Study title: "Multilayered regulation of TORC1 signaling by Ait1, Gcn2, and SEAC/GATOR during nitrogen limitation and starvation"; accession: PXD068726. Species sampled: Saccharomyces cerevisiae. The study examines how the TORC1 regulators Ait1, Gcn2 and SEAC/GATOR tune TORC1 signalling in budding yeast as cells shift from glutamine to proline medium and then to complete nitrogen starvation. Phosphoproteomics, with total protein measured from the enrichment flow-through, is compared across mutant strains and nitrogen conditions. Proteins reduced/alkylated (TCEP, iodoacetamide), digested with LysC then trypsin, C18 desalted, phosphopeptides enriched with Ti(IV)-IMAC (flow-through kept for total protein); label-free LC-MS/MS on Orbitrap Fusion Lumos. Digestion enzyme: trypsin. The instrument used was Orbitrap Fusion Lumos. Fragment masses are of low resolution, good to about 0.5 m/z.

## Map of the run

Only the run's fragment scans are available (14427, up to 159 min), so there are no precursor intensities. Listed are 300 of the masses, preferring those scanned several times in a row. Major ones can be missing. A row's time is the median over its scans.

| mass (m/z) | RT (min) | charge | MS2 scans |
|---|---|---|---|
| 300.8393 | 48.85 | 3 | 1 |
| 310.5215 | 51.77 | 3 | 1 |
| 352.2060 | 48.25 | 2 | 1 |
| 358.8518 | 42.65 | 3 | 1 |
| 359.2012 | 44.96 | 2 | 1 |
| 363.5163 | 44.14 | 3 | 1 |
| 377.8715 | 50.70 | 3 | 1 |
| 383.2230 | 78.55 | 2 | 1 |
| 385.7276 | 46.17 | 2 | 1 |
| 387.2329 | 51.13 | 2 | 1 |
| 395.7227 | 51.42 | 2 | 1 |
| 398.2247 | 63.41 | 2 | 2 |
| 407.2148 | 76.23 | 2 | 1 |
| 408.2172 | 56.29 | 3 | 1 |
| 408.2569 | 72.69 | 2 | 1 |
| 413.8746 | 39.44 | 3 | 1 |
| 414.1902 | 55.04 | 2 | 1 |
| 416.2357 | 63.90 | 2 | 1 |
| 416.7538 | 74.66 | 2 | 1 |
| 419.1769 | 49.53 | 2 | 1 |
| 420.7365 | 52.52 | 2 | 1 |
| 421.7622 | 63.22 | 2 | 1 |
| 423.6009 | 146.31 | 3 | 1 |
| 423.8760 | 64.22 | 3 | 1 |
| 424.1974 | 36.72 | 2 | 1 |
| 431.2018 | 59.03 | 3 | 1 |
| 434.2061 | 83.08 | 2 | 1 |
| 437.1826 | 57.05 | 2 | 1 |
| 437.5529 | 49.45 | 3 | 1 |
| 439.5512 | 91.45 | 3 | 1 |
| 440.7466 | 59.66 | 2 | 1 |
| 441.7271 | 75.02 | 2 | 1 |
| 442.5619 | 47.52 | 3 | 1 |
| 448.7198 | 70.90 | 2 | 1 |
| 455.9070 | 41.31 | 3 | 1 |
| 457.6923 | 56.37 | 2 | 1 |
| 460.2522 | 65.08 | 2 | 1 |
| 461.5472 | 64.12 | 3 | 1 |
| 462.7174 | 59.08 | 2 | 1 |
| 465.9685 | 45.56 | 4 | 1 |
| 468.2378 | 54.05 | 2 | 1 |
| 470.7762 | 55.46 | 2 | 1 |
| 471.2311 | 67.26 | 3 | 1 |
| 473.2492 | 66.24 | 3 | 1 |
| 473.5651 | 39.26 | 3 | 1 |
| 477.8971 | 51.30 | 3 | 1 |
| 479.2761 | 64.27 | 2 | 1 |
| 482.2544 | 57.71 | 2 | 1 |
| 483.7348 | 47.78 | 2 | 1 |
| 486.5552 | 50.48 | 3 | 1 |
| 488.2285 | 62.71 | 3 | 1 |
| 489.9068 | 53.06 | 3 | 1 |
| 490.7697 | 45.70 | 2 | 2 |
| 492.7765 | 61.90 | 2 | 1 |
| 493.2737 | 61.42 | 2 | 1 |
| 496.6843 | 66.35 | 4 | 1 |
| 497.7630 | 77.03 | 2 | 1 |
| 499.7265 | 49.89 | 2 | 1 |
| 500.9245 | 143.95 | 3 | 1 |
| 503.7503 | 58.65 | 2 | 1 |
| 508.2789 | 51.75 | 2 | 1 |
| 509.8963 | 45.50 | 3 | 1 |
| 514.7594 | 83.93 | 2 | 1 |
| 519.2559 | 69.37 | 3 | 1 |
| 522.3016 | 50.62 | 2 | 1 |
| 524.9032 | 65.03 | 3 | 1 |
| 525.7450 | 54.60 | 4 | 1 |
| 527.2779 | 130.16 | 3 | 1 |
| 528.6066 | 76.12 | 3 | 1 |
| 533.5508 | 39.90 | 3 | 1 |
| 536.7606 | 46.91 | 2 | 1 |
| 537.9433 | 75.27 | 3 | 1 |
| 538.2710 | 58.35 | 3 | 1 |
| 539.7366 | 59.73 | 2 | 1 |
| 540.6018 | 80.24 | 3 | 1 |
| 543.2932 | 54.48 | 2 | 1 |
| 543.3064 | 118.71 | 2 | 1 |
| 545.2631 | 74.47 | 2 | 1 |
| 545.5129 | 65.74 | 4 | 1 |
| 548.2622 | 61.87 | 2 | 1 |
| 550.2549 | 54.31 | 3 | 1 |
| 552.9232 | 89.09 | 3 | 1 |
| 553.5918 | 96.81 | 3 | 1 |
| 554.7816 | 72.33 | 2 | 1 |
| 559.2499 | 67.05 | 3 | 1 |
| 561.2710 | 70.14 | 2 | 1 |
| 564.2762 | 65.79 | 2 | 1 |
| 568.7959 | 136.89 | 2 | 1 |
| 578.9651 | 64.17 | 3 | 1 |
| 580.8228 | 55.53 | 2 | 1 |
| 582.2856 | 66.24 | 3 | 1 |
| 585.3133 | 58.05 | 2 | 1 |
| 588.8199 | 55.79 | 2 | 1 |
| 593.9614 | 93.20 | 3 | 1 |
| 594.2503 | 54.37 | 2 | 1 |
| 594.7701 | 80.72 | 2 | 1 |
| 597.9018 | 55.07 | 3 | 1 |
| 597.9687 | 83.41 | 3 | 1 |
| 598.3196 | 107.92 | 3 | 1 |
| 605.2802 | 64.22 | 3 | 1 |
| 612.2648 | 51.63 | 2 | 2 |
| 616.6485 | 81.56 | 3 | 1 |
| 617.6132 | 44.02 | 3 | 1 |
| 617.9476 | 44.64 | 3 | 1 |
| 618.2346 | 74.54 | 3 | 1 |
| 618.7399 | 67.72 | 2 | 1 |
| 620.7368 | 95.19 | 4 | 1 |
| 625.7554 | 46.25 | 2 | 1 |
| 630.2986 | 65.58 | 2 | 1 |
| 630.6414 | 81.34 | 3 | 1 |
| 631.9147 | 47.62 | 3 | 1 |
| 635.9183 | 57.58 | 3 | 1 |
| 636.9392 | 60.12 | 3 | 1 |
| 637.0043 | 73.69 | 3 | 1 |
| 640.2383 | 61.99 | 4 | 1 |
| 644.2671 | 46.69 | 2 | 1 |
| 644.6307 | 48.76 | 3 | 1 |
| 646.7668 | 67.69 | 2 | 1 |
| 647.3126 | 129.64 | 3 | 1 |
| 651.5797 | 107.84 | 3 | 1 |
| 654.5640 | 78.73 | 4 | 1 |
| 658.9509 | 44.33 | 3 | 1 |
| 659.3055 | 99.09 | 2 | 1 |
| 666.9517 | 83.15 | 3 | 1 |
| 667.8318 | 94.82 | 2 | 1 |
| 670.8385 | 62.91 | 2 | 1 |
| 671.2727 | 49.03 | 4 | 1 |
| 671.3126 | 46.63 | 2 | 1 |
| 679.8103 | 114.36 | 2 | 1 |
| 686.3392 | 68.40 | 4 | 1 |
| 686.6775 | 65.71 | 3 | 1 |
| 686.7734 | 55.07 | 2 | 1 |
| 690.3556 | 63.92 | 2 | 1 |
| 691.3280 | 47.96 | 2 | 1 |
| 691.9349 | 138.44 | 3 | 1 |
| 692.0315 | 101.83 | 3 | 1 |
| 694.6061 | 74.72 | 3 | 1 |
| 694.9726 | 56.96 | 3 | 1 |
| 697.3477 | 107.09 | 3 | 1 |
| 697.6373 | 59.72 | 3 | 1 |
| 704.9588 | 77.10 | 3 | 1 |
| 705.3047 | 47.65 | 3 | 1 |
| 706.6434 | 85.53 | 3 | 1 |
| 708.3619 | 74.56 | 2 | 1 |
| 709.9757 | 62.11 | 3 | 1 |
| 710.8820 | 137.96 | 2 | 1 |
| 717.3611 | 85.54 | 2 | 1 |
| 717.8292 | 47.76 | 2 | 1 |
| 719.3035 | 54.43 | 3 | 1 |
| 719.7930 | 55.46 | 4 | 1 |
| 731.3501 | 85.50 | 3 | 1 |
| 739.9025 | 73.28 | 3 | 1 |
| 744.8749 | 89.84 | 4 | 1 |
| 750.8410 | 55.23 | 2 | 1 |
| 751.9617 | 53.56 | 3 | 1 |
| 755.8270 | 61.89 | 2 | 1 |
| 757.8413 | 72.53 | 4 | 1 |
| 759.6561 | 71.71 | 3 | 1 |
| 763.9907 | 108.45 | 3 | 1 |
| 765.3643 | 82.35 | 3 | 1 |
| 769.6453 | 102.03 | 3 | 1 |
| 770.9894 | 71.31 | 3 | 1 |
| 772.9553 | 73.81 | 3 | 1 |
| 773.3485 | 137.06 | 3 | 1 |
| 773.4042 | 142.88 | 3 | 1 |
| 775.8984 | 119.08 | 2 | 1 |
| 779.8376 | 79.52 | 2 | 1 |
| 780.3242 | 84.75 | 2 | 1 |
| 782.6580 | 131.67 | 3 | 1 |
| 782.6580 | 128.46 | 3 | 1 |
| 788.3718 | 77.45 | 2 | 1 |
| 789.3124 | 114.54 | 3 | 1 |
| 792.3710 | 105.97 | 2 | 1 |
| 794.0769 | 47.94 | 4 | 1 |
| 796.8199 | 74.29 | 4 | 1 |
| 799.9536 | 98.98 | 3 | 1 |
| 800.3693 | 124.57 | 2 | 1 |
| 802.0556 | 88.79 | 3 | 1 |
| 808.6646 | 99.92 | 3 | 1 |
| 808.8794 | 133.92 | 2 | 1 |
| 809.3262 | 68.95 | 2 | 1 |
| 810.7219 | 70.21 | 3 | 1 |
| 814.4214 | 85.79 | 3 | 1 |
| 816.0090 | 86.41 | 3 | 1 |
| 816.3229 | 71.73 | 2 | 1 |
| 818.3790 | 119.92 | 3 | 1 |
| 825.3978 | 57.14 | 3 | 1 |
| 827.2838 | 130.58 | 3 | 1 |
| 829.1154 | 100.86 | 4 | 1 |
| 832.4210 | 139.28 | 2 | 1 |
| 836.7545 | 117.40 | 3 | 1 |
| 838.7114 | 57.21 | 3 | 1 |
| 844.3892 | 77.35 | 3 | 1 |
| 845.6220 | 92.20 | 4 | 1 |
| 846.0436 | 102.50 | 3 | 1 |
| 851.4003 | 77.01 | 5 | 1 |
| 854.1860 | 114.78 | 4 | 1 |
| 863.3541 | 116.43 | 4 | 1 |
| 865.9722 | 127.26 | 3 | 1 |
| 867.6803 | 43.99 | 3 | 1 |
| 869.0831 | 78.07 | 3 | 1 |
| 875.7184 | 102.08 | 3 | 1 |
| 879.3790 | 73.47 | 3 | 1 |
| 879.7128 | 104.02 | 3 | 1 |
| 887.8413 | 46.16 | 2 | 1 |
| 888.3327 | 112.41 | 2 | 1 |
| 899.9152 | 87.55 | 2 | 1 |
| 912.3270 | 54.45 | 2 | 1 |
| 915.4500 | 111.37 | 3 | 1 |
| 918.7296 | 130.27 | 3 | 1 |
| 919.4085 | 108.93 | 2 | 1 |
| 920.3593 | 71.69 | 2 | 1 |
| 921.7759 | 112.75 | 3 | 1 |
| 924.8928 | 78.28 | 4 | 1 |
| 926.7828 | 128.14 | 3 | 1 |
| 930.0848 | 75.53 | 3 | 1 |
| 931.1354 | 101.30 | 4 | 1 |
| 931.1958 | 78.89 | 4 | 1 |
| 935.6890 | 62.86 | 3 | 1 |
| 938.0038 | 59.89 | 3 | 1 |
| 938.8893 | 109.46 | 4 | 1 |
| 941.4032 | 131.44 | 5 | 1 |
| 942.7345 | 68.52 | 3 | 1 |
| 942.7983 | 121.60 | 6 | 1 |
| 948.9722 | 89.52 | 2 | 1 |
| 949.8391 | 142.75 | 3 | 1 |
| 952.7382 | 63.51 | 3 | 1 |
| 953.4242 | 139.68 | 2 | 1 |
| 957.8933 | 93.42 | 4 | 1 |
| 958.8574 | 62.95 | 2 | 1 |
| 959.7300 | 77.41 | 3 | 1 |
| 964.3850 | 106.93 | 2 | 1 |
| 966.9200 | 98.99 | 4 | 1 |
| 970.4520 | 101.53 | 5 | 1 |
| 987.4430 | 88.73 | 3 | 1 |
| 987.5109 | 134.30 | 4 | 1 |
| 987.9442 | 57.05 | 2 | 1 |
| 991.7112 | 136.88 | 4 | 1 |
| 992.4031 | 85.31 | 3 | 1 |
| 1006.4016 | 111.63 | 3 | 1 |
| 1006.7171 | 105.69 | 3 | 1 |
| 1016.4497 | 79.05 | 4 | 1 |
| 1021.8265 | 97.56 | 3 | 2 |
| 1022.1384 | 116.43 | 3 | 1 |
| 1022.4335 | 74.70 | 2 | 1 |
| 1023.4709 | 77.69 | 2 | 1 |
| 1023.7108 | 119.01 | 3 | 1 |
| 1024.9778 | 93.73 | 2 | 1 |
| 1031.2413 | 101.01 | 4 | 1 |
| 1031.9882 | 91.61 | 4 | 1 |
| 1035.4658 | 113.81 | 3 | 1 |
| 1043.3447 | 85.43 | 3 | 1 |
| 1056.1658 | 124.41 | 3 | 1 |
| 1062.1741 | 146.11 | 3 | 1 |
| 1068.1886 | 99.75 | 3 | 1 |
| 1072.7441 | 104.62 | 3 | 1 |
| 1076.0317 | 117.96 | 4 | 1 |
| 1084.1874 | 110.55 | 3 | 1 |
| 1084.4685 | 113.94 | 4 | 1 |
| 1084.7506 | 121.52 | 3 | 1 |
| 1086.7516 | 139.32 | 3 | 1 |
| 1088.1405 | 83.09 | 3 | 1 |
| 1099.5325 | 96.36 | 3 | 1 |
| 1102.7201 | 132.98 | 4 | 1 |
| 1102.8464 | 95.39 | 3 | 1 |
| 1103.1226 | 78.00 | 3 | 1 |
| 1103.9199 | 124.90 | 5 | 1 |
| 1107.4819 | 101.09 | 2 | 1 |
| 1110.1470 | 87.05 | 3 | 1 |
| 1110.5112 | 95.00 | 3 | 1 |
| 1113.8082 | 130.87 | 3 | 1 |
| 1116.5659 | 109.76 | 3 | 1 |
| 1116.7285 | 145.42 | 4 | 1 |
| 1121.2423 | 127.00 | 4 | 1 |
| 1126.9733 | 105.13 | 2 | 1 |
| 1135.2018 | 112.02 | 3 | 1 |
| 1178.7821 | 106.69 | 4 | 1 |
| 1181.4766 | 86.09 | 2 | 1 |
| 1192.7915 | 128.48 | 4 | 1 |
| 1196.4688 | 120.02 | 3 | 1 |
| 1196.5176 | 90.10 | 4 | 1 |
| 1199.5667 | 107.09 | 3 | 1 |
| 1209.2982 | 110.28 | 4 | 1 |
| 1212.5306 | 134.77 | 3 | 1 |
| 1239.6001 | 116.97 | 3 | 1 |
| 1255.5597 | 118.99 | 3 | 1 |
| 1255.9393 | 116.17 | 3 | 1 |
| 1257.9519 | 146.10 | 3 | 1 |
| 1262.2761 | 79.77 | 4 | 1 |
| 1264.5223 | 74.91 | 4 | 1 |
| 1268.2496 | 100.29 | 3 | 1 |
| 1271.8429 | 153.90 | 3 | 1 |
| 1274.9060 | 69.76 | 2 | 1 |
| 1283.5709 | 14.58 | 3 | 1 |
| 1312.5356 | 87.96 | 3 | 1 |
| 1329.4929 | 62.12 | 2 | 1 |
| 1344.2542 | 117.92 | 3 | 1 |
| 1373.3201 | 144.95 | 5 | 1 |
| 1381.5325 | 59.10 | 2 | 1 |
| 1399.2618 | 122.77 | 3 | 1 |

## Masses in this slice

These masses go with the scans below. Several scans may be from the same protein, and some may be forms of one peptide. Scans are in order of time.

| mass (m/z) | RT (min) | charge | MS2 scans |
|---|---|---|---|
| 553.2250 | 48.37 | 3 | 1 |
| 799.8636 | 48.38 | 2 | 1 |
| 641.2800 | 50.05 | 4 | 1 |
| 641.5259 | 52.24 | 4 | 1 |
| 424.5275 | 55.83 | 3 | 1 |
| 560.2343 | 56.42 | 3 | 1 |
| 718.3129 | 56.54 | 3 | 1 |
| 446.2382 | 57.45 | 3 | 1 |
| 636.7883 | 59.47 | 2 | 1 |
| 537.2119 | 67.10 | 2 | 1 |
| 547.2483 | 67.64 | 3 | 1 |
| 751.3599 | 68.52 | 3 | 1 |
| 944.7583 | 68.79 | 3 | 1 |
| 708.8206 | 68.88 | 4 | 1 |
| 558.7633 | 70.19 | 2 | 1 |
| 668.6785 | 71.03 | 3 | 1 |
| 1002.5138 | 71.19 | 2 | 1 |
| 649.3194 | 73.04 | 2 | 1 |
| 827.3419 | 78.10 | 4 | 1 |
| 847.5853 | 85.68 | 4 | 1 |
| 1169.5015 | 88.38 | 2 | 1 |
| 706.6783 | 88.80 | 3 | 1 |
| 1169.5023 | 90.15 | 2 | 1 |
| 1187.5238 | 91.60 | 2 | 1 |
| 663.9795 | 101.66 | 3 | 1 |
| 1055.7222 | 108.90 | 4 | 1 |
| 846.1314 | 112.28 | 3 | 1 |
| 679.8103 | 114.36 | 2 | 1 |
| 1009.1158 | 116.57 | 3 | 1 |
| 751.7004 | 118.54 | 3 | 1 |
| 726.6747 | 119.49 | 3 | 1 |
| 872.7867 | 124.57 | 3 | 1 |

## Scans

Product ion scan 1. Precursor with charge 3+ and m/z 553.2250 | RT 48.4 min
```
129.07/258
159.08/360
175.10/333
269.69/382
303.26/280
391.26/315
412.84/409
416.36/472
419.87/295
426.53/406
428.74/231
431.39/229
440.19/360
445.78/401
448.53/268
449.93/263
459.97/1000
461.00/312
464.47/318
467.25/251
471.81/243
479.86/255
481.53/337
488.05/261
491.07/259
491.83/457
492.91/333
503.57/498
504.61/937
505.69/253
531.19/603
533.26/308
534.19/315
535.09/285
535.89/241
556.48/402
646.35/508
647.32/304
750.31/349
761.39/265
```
Assignment: GTGRS(ph)DENDDDLQR
Probability: 0.95
Alternative assignments: GT(ph)GRSDENDDDLQR (0.05)
Protein: Epsin-1 (ENT1, Q12518)
Peak assignments, taking the likeliest candidate:
ion	m/z
y4	531.19
y5	646.35
y3	416.36
b2	159.08
y12²⁺	750.31
y11³⁺	481.53
y1	175.10
y2	303.26
y6	761.39

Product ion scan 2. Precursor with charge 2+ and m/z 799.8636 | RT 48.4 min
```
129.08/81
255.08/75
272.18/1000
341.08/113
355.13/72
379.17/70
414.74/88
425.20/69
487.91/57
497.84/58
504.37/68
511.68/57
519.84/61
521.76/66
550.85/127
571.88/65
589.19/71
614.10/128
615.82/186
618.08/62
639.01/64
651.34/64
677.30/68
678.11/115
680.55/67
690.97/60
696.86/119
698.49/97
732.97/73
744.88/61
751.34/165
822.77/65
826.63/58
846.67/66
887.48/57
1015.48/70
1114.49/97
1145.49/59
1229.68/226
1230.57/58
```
Assignment: PSSLTKTESNS(ph)DPR
Probability: 0.35
Alternative assignments: PSSLTKTES(ph)NSDPR (0.30); PSSLTKT(ph)ESNSDPR (0.15)
Protein: Polyamine transporter 4 (TPO4, Q12256)
Peak assignments, taking the likeliest candidate:
ion	m/z
y2 or b3	272.18
y11-H3PO4 or b12-H3PO4	1229.68
b6	614.10
b7-NH3	698.49
b11-H3PO4	1114.49
y9-H3PO4	1015.48
y5-NH3	651.34
b8-H2O	826.63
y8-H3PO4	887.48

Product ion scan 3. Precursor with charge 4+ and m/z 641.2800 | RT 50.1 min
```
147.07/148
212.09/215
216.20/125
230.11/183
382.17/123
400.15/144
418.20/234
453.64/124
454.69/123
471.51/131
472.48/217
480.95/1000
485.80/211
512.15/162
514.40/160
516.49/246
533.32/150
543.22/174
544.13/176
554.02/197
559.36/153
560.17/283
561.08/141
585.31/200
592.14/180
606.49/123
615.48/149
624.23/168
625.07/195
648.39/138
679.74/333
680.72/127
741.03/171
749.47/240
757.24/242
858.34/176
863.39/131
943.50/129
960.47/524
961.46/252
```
Assignment: DFHNENTNNTQESAPNTDDRDK
Probability: 0.99
Protein: COPII coat assembly protein SEC16 (SEC16, P48415)
Peak assignments:
ion	m/z
y8²⁺	480.95
y8	960.47
y12-H2O²⁺ or y12-NH3²⁺	679.74
y8 iso1	961.46
y9²⁺	516.49
b6	757.24
y6	749.47
y3	418.20
b7	858.34
y11²⁺	624.23
b4	514.40
y4	533.32
y1	147.07
b3	400.15
y5	648.39
y7	863.39
y8-NH3	943.50
b3-H2O	382.17

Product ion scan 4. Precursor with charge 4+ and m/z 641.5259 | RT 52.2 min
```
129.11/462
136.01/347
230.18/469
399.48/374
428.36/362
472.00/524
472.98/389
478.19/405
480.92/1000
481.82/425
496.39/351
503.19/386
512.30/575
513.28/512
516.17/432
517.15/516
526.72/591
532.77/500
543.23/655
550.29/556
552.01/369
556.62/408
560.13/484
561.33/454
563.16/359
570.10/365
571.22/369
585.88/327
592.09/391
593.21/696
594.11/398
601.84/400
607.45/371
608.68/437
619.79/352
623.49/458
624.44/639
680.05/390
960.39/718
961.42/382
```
Assignment: DFHNENTN(deam)NTQESAPNTDDRDK
Probability: 0.10
Alternative assignments: DFHNEN(deam)TNNTQESAPNTDDRDK (0.10); DFHNENTNN(deam)TQESAPNTDDRDK (0.10); DFHN(deam)ENTNNTQESAPNTDDRDK (0.10)
Protein: COPII coat assembly protein SEC16 (SEC16, P48415), if the peptide is right
Peak assignments, taking the likeliest candidate:
ion	m/z
y8	960.39
y11²⁺	624.44
y1-H2O	129.11
y8 iso1	961.42

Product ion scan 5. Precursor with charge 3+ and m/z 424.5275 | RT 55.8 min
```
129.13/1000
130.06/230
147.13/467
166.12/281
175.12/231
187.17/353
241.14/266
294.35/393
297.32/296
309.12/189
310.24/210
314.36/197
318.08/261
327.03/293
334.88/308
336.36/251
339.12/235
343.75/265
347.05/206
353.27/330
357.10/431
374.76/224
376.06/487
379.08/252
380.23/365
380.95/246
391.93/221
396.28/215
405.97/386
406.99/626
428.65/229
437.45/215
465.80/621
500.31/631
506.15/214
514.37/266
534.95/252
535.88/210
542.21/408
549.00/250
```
Assignment: S(ph)SSGNSLMRPR
Probability: 0.40
Alternative assignments: SS(ph)SGNSLMRPR (0.30); SSS(ph)GNSLMRPR (0.25)
Protein: Protein MUK1 (MUK1, Q02866)
Peak assignments, taking the likeliest candidate:
ion	m/z
y8²⁺	465.80
b7²⁺	357.10
y6²⁺	380.23
y1	175.12
precursor-H3PO4³⁺	391.93
y7²⁺	437.45

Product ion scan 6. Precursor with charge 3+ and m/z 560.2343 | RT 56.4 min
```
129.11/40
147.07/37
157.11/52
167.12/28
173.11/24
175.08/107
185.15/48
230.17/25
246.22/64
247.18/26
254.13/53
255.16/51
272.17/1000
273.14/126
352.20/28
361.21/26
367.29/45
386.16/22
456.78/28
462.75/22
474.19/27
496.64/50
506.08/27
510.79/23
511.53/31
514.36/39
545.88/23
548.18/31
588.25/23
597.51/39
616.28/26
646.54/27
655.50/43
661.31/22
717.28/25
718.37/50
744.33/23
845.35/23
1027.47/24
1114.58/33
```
Assignment: PSS(ph)LTKTES(ph)NSDPR
Probability: 0.40
Alternative assignments: PSS(ph)LT(ph)KTESNSDPR (0.15); PSS(ph)LTKT(ph)ESNSDPR (0.10); PS(ph)SLTKTES(ph)NSDPR (0.10)
Protein: Polyamine transporter 4 (TPO4, Q12256), if the peptide is right
Peak assignments, taking the likeliest candidate:
ion	m/z
y2	272.17
y1	175.08
b2	185.15
b4-H3PO4	367.29
b3	352.20
b2-H2O	167.12
y4	474.19
y5	588.25
b8²⁺	462.75

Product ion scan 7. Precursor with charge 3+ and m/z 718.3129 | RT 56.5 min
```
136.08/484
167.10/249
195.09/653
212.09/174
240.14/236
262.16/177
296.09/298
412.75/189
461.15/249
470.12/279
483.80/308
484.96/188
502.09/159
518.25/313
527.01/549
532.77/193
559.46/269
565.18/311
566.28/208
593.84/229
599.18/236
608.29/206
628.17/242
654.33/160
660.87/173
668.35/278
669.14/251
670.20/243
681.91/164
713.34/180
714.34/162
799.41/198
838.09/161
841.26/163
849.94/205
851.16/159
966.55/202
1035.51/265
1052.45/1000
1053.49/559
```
Assignment: GHTSSISSYT(ph)PNQNEHASR
Probability: 0.60
Alternative assignments: GHTSSISS(ph)YTPNQNEHASR (0.15); GHTSSIS(ph)SYTPNQNEHASR (0.05); GHTS(ph)SISSYTPNQNEHASR (0.05)
Protein: COPII coat assembly protein SEC16 (SEC16, P48415)
Peak assignments, taking the likeliest candidate:
ion	m/z
y9	1052.45
b2	195.09
y9 iso1	1053.49
y9²⁺	527.01
immonium Y	136.08
b6-H2O	565.18
b3	296.09
b5 or y4	470.12
b9²⁺	461.15
a2 or y3²⁺	167.10
y5	599.18
y6	713.34
y2	262.16
y7	841.26
b10-H3PO4²⁺	502.09

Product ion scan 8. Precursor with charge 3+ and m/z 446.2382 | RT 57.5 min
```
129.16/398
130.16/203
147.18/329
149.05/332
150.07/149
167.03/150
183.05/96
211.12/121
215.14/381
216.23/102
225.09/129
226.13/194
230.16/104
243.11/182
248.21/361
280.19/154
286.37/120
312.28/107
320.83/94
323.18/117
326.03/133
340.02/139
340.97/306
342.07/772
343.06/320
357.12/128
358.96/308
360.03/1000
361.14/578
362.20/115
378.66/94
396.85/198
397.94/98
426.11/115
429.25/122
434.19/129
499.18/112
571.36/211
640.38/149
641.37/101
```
Assignment: LENNKS(ph)PILTK
Probability: 0.99
Protein: Protein MUK1 (MUK1, Q02866)
Peak assignments:
ion	m/z
y1-H2O	129.16
a2	215.14
y2	248.21
y1	147.18
y5	571.36
b2	243.11
y6-H3PO4	640.38
b2-H2O	225.09
y7²⁺	434.19
b3	357.12
y5²⁺	286.37
y2-H2O	230.16
y6-H3PO4²⁺	320.83

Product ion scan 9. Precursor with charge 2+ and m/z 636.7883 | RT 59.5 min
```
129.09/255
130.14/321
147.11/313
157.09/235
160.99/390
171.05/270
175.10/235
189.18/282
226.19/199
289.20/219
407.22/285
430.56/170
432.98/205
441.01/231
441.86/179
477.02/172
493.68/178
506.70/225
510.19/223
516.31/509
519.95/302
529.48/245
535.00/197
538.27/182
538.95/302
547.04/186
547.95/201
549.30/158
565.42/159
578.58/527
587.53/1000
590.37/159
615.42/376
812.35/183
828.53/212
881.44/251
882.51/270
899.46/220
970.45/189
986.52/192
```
Assignment: TSSSS(ph)QVNLNR
Probability: 0.80
Alternative assignments: TSSS(ph)SQVNLNR (0.15)
Protein: Carnitine O-acetyltransferase YAT2 (YAT2, P40017)
Peak assignments, taking the likeliest candidate:
ion	m/z
precursor-H3PO4²⁺	587.53
y4	516.31
a2	160.99
y5	615.42
b2	189.18
b2-H2O	171.05
y1-H2O	157.09
y1	175.10
y8-H3PO4	899.46
y2	289.20
y9-H3PO4	986.52

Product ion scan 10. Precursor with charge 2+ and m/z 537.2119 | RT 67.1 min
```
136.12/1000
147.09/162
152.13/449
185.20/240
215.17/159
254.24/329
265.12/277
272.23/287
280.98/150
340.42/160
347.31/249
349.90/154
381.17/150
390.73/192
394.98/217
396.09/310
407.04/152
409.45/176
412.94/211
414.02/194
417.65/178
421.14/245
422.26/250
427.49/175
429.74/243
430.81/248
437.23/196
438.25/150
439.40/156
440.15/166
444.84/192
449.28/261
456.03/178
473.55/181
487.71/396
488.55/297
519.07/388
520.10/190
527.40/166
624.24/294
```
Assignment: SPS(ph)PSVS(ph)PR
Probability: 0.70
Alternative assignments: S(ph)PSPSVS(ph)PR (0.05)
Protein: Uncharacterized protein YML119W (YML119W, Q03208), if the peptide is right
Peak assignments, taking the likeliest candidate:
ion	m/z
b3-H3PO4 or y2-H2O	254.24
y2	272.23
b4	449.28
y3-NH3	422.26
b2	185.20
y5-H3PO4	527.40
y3	439.40

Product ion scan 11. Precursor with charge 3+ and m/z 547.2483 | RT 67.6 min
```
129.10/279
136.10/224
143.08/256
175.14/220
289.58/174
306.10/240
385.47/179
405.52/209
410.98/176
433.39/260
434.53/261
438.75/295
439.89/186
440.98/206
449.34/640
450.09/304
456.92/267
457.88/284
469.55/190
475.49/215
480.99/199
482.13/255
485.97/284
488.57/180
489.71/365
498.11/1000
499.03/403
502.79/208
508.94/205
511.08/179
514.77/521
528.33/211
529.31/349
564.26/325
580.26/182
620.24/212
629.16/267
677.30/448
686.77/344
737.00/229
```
Assignment: S(ph)TDNSHLKLEEMR
Probability: 0.60
Alternative assignments: ST(ph)DNSHLKLEEMR (0.25); STDNS(ph)HLKLEEMR (0.10)
Protein: Epsin-4 (ENT4, Q07872)
Peak assignments, taking the likeliest candidate:
ion	m/z
b4	498.11
precursor-H3PO4³⁺	514.77
y5	677.30
b4 iso1	499.03
b9-H3PO4²⁺	489.71
y11²⁺	686.77
y4	564.26
y10²⁺	629.16
b8-H3PO4²⁺	433.39
b8²⁺	482.13
y2	306.10
y12²⁺	737.00
y1	175.14
y8²⁺	528.33

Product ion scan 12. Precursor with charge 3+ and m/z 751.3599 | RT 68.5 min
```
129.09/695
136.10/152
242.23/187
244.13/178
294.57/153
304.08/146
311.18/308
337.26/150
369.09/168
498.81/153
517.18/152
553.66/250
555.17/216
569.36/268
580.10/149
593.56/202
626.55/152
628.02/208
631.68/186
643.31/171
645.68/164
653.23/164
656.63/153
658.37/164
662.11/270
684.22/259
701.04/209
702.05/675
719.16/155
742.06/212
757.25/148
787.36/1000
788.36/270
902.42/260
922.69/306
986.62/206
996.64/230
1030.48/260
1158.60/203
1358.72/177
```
Assignment: S(ph)LKEEQVSIKQDPEQEER
Probability: 0.99
Protein: Cell division control protein 3 (CDC3, P32457)
Peak assignments:
ion	m/z
y6	787.36
b3-H3PO4	311.18
y15²⁺	922.69
y6 iso1	788.36
b5-H3PO4	569.36
y7	902.42
y8	1030.48
b9-H3PO4	996.64
y16²⁺	986.62
y9	1158.60
y11	1358.72
y16³⁺	658.37
precursor-H3PO4³⁺	719.16
b9-H3PO4²⁺	498.81
y9²⁺	580.10
y2	304.08

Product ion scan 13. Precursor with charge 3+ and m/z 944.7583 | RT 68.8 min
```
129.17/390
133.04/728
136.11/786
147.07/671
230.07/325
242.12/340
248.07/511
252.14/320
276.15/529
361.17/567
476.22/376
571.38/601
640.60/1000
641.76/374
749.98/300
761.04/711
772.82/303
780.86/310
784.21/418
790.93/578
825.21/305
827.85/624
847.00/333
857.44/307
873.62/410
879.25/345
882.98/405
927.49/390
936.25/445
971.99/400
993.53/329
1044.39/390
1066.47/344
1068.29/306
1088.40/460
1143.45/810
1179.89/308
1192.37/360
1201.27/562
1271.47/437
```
Compared with scan 8, the neutral mass is about 1495.56 Da heavier. Shared peaks include that scan's y1, y2 and y5.
Assignment: SSC(cam)DGDENSTTGERLENNKS(ph)PILTK
Probability: 0.90
Protein: Protein MUK1 (MUK1, Q02866)
Peak assignments:
ion	m/z
y1	147.07
y5	571.38
y3	361.17
y2	248.07
y21²⁺	1192.37
b21²⁺	1179.89

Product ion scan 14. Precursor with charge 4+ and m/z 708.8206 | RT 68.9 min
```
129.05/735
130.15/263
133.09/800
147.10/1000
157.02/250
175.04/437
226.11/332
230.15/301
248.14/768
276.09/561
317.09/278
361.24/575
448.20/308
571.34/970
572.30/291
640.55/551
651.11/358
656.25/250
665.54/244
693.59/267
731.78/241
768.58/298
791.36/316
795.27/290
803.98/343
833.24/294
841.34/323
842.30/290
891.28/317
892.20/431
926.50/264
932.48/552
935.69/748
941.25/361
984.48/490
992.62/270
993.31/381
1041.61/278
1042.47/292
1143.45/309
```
The same neutral mass as scan 13, at another charge and at about the same time. The peaks in common include that scan's y1, y2, y3 and y5.
Assignment: SSC(cam)DGDENSTTGERLENNKS(ph)PILTK
Probability: 0.85
Alternative assignments: SSC(cam)DGDENSTT(ph)GERLENNKSPILTK (0.10)
Protein: Protein MUK1 (MUK1, Q02866)
Peak assignments, taking the likeliest candidate:
ion	m/z
y1	147.10
y5	571.34
y2	248.14
y17-H3PO4²⁺	935.69
y1-H2O	129.05
y3	361.24
y17²⁺	984.48
b2	175.04
y16-H3PO4²⁺	892.20
y16²⁺	941.25
y7-H3PO4	768.58
y5 iso1	572.30
y21³⁺	795.27
y18²⁺	1041.61
b3-H2O	317.09
y18-H3PO4²⁺	992.62
b2-H2O	157.02
y19-H2O³⁺	731.78

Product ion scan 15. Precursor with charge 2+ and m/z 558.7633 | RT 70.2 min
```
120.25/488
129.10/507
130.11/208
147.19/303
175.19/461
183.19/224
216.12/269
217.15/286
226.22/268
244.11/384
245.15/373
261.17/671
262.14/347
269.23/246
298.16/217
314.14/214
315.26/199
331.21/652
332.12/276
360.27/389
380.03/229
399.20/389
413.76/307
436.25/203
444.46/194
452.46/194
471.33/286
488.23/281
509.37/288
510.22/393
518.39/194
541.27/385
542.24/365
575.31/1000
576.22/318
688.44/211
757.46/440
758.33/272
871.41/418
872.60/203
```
Assignment: FNS(ph)ISQVNK
Probability: 0.98
Protein: Uncharacterized protein YML119W (YML119W, Q03208)
Peak assignments:
ion	m/z
y5	575.31
y2	261.17
b3-H3PO4	331.21
y1-H2O	129.10
y7-H3PO4	757.46
y8-H3PO4	871.41
precursor-H3PO4²⁺	510.22
y3	360.27
b2-H2O	244.11
y5 iso1	576.22
y1	147.19
y4-NH3	471.33
y4	488.23
y6	688.44
y8-H3PO4²⁺	436.25
y8-H3PO4 iso1	872.60

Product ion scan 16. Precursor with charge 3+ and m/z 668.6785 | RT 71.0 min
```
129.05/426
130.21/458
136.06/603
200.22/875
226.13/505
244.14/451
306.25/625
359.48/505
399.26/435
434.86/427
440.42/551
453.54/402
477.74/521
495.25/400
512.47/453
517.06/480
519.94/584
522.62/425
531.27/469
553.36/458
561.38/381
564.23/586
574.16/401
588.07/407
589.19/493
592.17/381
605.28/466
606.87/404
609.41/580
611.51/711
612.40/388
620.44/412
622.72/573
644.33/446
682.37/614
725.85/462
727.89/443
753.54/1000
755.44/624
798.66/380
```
Assignment: RNQLVAASS(ph)PQQLQQQK
Probability: 0.80
Alternative assignments: RNQLVAAS(ph)SPQQLQQQK (0.20)
Protein: Epsin-1 (ENT1, Q12518)
Peak assignments, taking the likeliest candidate:
ion	m/z
b7	753.54
b3²⁺	200.22
b5	611.51
b5²⁺	306.25
b6	682.37
y4	531.27
b4	512.47
y5	644.33
b3	399.26
a1 or y1-H2O	129.05

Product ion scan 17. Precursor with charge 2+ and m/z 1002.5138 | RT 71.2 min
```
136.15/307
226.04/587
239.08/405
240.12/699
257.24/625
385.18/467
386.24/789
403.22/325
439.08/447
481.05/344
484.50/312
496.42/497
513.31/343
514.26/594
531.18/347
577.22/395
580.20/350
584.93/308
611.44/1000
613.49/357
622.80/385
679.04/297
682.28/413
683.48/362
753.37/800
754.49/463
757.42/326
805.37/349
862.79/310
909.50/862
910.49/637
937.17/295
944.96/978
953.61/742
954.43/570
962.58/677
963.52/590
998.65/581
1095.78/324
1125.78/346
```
Assignment: RNQLVAASS(ph)PQQLQQQK
Probability: 0.55
Alternative assignments: RNQLVAAS(ph)SPQQLQQQK (0.35)
Protein: Epsin-1 (ENT1, Q12518)
Peak assignments, taking the likeliest candidate:
ion	m/z
b5	611.44
b9-H3PO4	909.50
b7	753.37
precursor-H3PO4²⁺	953.61
b9-H3PO4 iso1	910.49
y3-H2O	385.18
b7 iso1	754.49
b6	682.28
y4	531.18
y4-H2O	513.31
y3	403.22

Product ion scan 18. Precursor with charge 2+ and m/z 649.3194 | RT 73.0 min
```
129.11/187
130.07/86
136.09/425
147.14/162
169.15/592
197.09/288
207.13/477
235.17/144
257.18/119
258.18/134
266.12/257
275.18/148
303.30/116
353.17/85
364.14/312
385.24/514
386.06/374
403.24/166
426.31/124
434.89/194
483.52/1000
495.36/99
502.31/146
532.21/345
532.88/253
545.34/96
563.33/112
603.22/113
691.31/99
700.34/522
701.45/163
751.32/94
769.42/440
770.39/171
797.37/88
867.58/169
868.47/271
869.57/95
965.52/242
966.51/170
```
Assignment: YAPVS(ph)PTVQQK
Probability: 0.99
Protein: COPII coat assembly protein SEC16 (SEC16, P48415)
Peak assignments:
ion	m/z
y9-H3PO4²⁺ or y8²⁺	483.52
y6	700.34
y3-H2O or y7-H3PO4²⁺	385.24
a2	207.13
y7-H3PO4	769.42
y9²⁺	532.21
y8-H3PO4	868.47
y9-H3PO4	965.52
y1-H2O	129.11
y7-H3PO4 iso1	770.39
y8	966.51
y3	403.24
y6 iso1	701.45
y1	147.14
y2	275.18
y4	502.31
b2	235.17
y2-NH3	258.18
y2-H2O	257.18
y5	603.22
y8-H3PO4 iso1	869.57
b8-H3PO4	797.37

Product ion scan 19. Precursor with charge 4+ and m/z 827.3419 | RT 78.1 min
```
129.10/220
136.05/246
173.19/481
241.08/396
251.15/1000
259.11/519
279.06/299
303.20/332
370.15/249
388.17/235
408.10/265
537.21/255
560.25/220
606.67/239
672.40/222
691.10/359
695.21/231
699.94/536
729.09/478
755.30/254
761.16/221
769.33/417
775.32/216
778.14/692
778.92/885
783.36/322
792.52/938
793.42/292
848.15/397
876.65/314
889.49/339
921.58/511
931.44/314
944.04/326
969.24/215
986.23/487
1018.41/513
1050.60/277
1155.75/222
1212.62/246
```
Assignment: DYEEELANDQEEEEGQGEGHENQSQEQR
Probability: 0.99
Protein: Cell division control protein 3 (CDC3, P32457)
Peak assignments:
ion	m/z
a2	251.15
y14²⁺	792.52
y12²⁺	699.94
y8	1018.41
y16²⁺	921.58
y17²⁺	986.23
y7	889.49
y2	303.20
b2	279.06
y18²⁺	1050.60
b3	408.10
b4	537.21
immonium Y	136.05
y10	1212.62
y10²⁺	606.67
y6²⁺	388.17
b6-H2O	761.16
y4	560.25
y6	775.32

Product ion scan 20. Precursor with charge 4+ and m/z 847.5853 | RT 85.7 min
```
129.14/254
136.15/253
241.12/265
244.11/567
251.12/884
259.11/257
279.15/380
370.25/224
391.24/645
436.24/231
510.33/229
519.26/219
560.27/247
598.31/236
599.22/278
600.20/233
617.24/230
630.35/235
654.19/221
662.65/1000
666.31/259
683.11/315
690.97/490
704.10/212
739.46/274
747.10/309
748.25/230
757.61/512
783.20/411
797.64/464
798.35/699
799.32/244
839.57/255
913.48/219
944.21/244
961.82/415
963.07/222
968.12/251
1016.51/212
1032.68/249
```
Assignment: DYEEELANDQEEEEGQGEGHENQS(ph)QEQR picked at isotope +1
Probability: 0.90
Protein: Cell division control protein 3 (CDC3, P32457)
Peak assignments:
ion	m/z
a2	251.12
y12-H3PO4²⁺	690.97
y16²⁺	961.82
b2	279.15
b5	666.31
immonium Y	136.15
y4	560.27
y7-H3PO4²⁺	436.24
b4-H2O	519.26

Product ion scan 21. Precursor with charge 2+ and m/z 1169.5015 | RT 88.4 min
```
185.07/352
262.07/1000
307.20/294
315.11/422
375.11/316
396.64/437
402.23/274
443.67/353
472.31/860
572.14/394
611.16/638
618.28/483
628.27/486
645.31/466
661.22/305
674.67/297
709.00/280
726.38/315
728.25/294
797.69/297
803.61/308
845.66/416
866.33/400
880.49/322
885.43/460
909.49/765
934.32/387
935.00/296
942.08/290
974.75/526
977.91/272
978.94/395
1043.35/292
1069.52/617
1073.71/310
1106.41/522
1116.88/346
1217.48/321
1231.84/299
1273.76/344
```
Assignment: TSPSPTGPNPNNS(ph)PS(ph)PSSPISR
Probability: 0.35
Alternative assignments: TSPSPTGPNPNNS(ph)PSPSS(ph)PISR (0.35); TSPSPTGPNPNNS(ph)PSPS(ph)SPISR (0.10)
Protein: COPII coat assembly protein SEC16 (SEC16, P48415), if the peptide is right
Peak assignments, taking the likeliest candidate:
ion	m/z
y2	262.07
y4	472.31
y9-H3PO4	909.49
b7	628.27
y3	375.11
y17²⁺	935.00
y19-H3PO4²⁺	977.91

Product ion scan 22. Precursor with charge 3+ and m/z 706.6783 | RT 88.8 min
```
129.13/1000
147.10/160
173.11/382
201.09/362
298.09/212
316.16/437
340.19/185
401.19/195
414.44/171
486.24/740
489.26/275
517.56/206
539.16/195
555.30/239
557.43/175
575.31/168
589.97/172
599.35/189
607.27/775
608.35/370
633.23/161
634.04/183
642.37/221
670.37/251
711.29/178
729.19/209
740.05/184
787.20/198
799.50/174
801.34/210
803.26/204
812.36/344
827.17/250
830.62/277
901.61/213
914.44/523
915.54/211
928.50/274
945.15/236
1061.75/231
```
Assignment: LSDIKLEDFETSSS(ph)PNKK
Probability: 0.95
Protein: Uroporphyrinogen-III C-methyltransferase (MET1, P36150)
Peak assignments:
ion	m/z
y1-H2O	129.13
y4	486.24
b8	914.44
b3	316.16
a2	173.11
b2	201.09
y8	928.50
b6	670.37
y5-H3PO4	555.30
y6-H3PO4 or a6	642.37
b3-H2O	298.09
b8 iso1	915.54
a4	401.19
b5	557.43
b7	799.50
y7²⁺	414.44
y1	147.10

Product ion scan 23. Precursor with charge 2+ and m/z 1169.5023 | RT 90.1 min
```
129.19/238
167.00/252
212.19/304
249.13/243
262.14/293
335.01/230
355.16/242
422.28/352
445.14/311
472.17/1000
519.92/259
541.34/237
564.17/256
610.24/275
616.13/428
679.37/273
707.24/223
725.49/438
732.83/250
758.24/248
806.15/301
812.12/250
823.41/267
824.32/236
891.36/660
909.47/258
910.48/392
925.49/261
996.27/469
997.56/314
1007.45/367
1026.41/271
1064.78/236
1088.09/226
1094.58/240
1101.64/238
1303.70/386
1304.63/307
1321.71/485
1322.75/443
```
Assignment: TSPS(ph)PTGPNPNNSPSPSS(ph)PISR
Probability: 0.55
Alternative assignments: TS(ph)PSPTGPNPNNSPSPSS(ph)PISR (0.25); TSPS(ph)PTGPNPNNSPSPS(ph)SPISR (0.05); TSPSPT(ph)GPNPNNSPSPSS(ph)PISR (0.05)
Protein: COPII coat assembly protein SEC16 (SEC16, P48415)
Peak assignments, taking the likeliest candidate:
ion	m/z
y4	472.17
a9	891.36
y13-H3PO4	1321.71
y13-H3PO4 iso1	1322.75
y7-H3PO4	725.49
y8	910.48
y9	1007.45
y2	262.14
b7-H3PO4	610.24
y7	823.41
y9-H3PO4	909.47
b4-H3PO4	355.16
y10	1094.58
y5-H3PO4	541.34
b8-H3PO4	707.24

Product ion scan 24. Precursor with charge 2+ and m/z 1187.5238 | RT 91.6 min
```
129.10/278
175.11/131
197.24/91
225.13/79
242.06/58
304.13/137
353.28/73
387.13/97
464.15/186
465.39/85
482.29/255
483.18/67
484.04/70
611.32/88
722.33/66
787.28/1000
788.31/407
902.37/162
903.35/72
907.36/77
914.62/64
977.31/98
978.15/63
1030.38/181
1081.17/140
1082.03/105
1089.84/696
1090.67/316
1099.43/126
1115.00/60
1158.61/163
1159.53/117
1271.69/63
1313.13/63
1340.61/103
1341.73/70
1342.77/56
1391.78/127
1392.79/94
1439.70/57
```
Against scan 12, this peptide measures about 121.98 Da heavier. Recurring here: scan 12's y2, y6, y7, y8 and y9.
Assignment: (ac)-S(ph)LKEEQVS(ph)IKQDPEQEER
Probability: 0.99
Protein: Cell division control protein 3 (CDC3, P32457)
Peak assignments:
ion	m/z
y6	787.28
y6 iso1	788.31
b4-H3PO4	482.29
y8	1030.38
y9	1158.61
y7	902.37
y2	304.13
y1	175.11
y9 iso1	1159.53
y11-H3PO4	1340.61
b5-H3PO4	611.32
b2-H3PO4	225.13
b14²⁺	907.36
b3-H3PO4	353.28
y7 iso1	903.35
y11-H3PO4 iso1	1341.73
b4-H3PO4 iso1	483.18
y10	1271.69
y12-H3PO4	1439.70

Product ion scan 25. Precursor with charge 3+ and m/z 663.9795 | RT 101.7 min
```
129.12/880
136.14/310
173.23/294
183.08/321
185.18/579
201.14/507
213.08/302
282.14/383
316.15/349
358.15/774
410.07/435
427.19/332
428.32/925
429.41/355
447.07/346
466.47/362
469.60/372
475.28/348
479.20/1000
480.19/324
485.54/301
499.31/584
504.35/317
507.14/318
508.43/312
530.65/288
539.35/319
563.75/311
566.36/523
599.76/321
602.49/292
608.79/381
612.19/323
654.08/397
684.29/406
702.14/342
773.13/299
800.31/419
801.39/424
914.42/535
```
Compared with scan 22, this peptide measures about 128.10 Da lighter. Shared peaks include that scan's b2, b3 and b8. Shifted by that mass: scan 22's y4 to 358.15 (y3 here), y8 to 800.31 (y7 here).
Assignment: LSDIKLEDFETSSS(ph)PNK
Probability: 0.85
Alternative assignments: LSDIKLEDFETSS(ph)SPNK (0.10)
Protein: Uroporphyrinogen-III C-methyltransferase (MET1, P36150)
Peak assignments, taking the likeliest candidate:
ion	m/z
y1-H2O	129.12
y3	358.15
b8	914.42
b2	201.14
y7	800.31
b3	316.15
y4-H3PO4	427.19
y5	612.19
b2-H2O	183.08
y13-NH3²⁺	773.13
a2	173.23

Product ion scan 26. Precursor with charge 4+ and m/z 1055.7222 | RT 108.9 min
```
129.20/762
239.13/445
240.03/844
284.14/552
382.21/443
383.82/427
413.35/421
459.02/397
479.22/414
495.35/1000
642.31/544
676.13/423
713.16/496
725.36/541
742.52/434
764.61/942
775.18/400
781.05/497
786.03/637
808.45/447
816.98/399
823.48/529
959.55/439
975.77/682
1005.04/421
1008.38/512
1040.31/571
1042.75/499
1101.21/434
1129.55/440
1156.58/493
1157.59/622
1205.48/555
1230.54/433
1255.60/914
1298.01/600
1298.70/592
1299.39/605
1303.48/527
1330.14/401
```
Assignment: HEDLFAASGNDEKLPWEVS(ph)DGEVSSGKTENSMQTSTEK
Probability: 0.30
Alternative assignments: HEDLFAASGNDEKLPWEVSDGEVSS(ph)GKTENSMQTSTEK (0.10); HEDLFAASGNDEKLPWEVSDGEVSSGKTENSMQTS(ph)TEK (0.10); HEDLFAASGNDEKLPWEVSDGEVS(ph)SGKTENSMQTSTEK (0.10)
Protein: COPII coat assembly protein SEC16 (SEC16, P48415), if the peptide is right
Peak assignments, taking the likeliest candidate:
ion	m/z
b4	495.35
b14²⁺ or y14²⁺	764.61
y11	1255.60
y1-H2O	129.20
b11	1157.59
y23²⁺	1298.70
y22²⁺ or b22-H3PO4²⁺	1205.48
b5	642.31
b23²⁺	1303.48
y19²⁺	1008.38
y20-H3PO4²⁺ or b10	1042.75
a2	239.13
b3	382.21

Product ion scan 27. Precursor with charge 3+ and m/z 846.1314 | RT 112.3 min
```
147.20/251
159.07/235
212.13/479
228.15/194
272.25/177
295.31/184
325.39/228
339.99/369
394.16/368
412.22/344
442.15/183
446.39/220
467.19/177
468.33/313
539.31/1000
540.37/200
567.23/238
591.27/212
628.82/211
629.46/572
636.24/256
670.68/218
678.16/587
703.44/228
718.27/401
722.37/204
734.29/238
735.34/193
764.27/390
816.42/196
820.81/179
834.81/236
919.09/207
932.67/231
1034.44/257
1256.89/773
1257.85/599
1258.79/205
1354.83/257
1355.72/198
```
Assignment: TGLGTPNQQVSVPNIVS(ph)PKPPVVK
Probability: 0.99
Protein: COPII coat assembly protein SEC16 (SEC16, P48415)
Peak assignments:
ion	m/z
y5	539.31
y12²⁺	678.16
y7	764.27
b5-H2O	412.22
y12	1354.83
y1	147.20
b2	159.07
y9-H3PO4	932.67
y19³⁺	703.44
y19-H3PO4³⁺ or y18³⁺	670.68
y5 iso1	540.37
y12 iso1	1355.72
y2-H2O	228.15
y4	442.15
y15²⁺	820.81
b3	272.25

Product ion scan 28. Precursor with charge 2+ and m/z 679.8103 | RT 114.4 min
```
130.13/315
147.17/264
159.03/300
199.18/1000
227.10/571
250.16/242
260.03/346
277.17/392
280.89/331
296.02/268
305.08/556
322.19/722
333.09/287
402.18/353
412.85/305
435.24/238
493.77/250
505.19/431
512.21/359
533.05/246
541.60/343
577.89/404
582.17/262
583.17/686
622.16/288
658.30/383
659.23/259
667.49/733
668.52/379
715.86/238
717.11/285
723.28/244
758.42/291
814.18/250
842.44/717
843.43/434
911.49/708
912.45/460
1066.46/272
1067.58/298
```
Assignment: unassigned

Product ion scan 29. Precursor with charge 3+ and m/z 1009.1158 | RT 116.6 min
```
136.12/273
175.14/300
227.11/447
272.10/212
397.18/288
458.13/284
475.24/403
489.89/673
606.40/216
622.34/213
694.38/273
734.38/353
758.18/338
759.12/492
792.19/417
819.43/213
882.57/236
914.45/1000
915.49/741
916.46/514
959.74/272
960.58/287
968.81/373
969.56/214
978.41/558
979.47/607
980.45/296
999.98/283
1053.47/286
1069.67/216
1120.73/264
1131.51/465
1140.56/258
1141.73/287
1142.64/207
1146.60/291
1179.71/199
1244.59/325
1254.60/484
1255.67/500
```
Assignment: AASHS(ph)EEPLELPESTINSSFNDDSVNR
Probability: 0.45
Alternative assignments: AAS(ph)HSEEPLELPESTINSSFNDDSVNR (0.40)
Protein: COPII coat assembly protein SEC16 (SEC16, P48415)
Peak assignments, taking the likeliest candidate:
ion	m/z
y11	1254.60
b10	1131.51
b7	792.19
y4	475.24
b11	1244.59
y1	175.14
b11-H3PO4	1146.60
y9	1053.47
y4-NH3	458.13
b7-H3PO4	694.38
y10	1140.56
y16-H2O²⁺	882.57
b12-H3PO4²⁺	622.34
y7	819.43
y2-NH3	272.10

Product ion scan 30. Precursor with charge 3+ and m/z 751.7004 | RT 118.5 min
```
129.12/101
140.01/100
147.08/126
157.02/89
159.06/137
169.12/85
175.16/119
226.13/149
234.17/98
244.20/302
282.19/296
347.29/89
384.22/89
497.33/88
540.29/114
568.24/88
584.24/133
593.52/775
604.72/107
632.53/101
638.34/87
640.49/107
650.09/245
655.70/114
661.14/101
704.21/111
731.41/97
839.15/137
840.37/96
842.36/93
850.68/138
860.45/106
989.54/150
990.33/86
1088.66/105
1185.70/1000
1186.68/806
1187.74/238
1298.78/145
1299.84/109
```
Assignment: SSS(ph)PDSNTVIPVEELRDISK
Probability: 0.85
Alternative assignments: SS(ph)SPDSNTVIPVEELRDISK (0.05)
Protein: Protein SLF1 (SLF1, Q12034)
Peak assignments, taking the likeliest candidate:
ion	m/z
y10	1185.70
y10 iso1	1186.68
y10²⁺	593.52
b3-H3PO4	244.20
y11²⁺	650.09
y8	989.54
y11	1298.78
y15²⁺	850.68
y1 or a2	147.08
b2	175.16
y11 iso1	1299.84
y7	860.45
y9	1088.66
y1-H2O	129.12
y2	234.17
y6	731.41
b2-H2O	157.02
y3	347.29
y17³⁺	638.34

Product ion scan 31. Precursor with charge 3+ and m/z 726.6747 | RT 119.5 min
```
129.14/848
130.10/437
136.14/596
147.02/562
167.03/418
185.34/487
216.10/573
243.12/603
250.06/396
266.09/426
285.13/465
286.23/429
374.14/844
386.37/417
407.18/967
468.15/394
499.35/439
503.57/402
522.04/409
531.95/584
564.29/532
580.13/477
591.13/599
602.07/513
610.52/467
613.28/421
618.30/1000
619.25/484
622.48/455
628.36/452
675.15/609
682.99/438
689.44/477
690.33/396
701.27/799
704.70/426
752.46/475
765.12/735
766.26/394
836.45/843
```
Assignment: TNSAISQS(ph)PVNYAFPNPYK
Probability: 0.70
Alternative assignments: TNSAIS(ph)QSPVNYAFPNPYK (0.15)
Protein: COPII coat assembly protein SEC16 (SEC16, P48415)
Peak assignments, taking the likeliest candidate:
ion	m/z
y5	618.30
y3	407.18
b4	374.14
y7	836.45
immonium Y	136.14
b2	216.10
y1	147.02
y5 iso1	619.25
b3-H2O	285.13

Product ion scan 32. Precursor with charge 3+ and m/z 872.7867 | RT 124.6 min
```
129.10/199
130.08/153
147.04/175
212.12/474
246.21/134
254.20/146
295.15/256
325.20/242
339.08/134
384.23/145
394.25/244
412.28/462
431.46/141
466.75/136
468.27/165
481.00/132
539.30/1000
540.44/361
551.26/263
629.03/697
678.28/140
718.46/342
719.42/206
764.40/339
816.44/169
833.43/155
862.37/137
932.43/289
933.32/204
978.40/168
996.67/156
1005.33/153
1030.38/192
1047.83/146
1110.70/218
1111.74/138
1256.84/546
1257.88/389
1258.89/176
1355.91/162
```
Relative to scan 27, the neutral mass is about 79.97 Da heavier. Recurring here: scan 27's y1, y5 and y7.
Assignment: TGLGT(ph)PNQQVSVPNIVS(ph)PKPPVVK
Probability: 0.55
Alternative assignments: T(ph)GLGTPNQQVSVPNIVS(ph)PKPPVVK (0.35); TGLGTPNQQVS(ph)VPNIVS(ph)PKPPVVK (0.05)
Protein: COPII coat assembly protein SEC16 (SEC16, P48415)
Peak assignments, taking the likeliest candidate:
ion	m/z
y5	539.30
y12-H3PO4²⁺	629.03
b5-H3PO4	412.28
y5 iso1	540.44
y13-H2O²⁺	718.46
y7	764.40
y1-H2O	129.10
y9 or b19-H2O²⁺	1030.38
y1	147.04
b10-H3PO4	978.40
y18-H2O²⁺	996.67
y8-H3PO4	833.43
y18²⁺ or y19-H3PO4²⁺	1005.33
y12²⁺ or y13-H3PO4²⁺	678.28
y9-H3PO4²⁺ or y8²⁺	466.75
y2	246.21

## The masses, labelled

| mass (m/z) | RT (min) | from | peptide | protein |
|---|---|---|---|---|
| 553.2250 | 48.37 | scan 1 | GTGRS(ph)DENDDDLQR (site uncertain) | ENT1 |
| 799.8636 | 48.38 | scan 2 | PSSLTKTESNS(ph)DPR (site uncertain) | TPO4 |
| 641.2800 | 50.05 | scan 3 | DFHNENTNNTQESAPNTDDRDK | SEC16 |
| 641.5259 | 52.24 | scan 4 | DFHNENTN(deam)NTQESAPNTDDRDK (only a guess) | SEC16, if the peptide is right |
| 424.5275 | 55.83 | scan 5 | S(ph)SSGNSLMRPR (site uncertain) | MUK1 |
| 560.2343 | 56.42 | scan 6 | PSS(ph)LTKTES(ph)NSDPR (only a guess) | TPO4, if the peptide is right |
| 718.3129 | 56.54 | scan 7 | GHTSSISSYT(ph)PNQNEHASR (site uncertain) | SEC16 |
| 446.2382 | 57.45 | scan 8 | LENNKS(ph)PILTK | MUK1 |
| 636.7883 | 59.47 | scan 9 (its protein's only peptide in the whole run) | TSSSS(ph)QVNLNR (site uncertain) | YAT2 (rests on one peptide) |
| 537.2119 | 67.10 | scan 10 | SPS(ph)PSVS(ph)PR (uncertain) | YML119W, if the peptide is right |
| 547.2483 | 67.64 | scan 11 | S(ph)TDNSHLKLEEMR (site uncertain) | ENT4 |
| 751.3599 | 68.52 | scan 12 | S(ph)LKEEQVSIKQDPEQEER | CDC3 |
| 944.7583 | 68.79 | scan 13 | SSC(cam)DGDENSTTGERLENNKS(ph)PILTK | MUK1 |
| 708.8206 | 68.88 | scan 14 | SSC(cam)DGDENSTTGERLENNKS(ph)PILTK (site uncertain) | MUK1 |
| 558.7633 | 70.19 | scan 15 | FNS(ph)ISQVNK | YML119W |
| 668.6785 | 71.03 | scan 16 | RNQLVAASS(ph)PQQLQQQK (site uncertain) | ENT1 |
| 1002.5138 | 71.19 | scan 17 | RNQLVAASS(ph)PQQLQQQK (site uncertain) | ENT1 |
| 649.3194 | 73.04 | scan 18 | YAPVS(ph)PTVQQK | SEC16 |
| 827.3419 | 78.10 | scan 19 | DYEEELANDQEEEEGQGEGHENQSQEQR | CDC3 |
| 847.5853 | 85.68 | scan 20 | DYEEELANDQEEEEGQGEGHENQS(ph)QEQR picked at isotope +1 | CDC3 |
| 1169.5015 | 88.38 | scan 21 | TSPSPTGPNPNNS(ph)PS(ph)PSSPISR (only a guess) | SEC16, if the peptide is right |
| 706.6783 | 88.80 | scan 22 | LSDIKLEDFETSSS(ph)PNKK | MET1 |
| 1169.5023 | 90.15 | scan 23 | TSPS(ph)PTGPNPNNSPSPSS(ph)PISR (site uncertain) | SEC16 |
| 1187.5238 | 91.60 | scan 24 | (ac)-S(ph)LKEEQVS(ph)IKQDPEQEER | CDC3 |
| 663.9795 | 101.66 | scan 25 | LSDIKLEDFETSSS(ph)PNK (site uncertain) | MET1 |
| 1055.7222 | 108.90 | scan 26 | HEDLFAASGNDEKLPWEVS(ph)DGEVSSGKTENSMQTSTEK (only a guess) | SEC16, if the peptide is right |
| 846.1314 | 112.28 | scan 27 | TGLGTPNQQVSVPNIVS(ph)PKPPVVK | SEC16 |
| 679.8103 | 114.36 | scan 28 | unknown | - |
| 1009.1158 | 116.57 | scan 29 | AASHS(ph)EEPLELPESTINSSFNDDSVNR (site uncertain) | SEC16 |
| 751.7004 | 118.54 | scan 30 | SSS(ph)PDSNTVIPVEELRDISK (site uncertain) | SLF1 |
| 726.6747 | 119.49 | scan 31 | TNSAISQS(ph)PVNYAFPNPYK (site uncertain) | SEC16 |
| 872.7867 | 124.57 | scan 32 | TGLGT(ph)PNQQVSVPNIVS(ph)PKPPVVK (site uncertain) | SEC16 |

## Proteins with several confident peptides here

- Scans 1, 16 and 17: 2 peptides of Epsin-1 (ENT1, Q12518). These scans cover residues 159-172 and 320-336 of its 454 residues.
- Scans 3, 7, 18, 23, 27, 29, 31 and 32: 7 peptides of COPII coat assembly protein SEC16 (SEC16, P48415). These scans cover residues 26-52, 326-347, 591-614, 699-717, 802-812, 837-855 and 2127-2148 of its 2195 residues. Scans 4, 21 and 26 may belong here too.
- Scans 5, 8, 13 and 14: 3 peptides of Protein MUK1 (MUK1, Q02866). These scans cover residues 48-72 and 171-181 of its 612 residues.
- Scans 12, 19, 20 and 24: 2 peptides of Cell division control protein 3 (CDC3, P32457). These scans cover residues 2-19 and 152-179 of its 520 residues.
- Scans 22 and 25: 2 peptides of Uroporphyrinogen-III C-methyltransferase (MET1, P36150). These scans cover residues 269-286 of its 593 residues.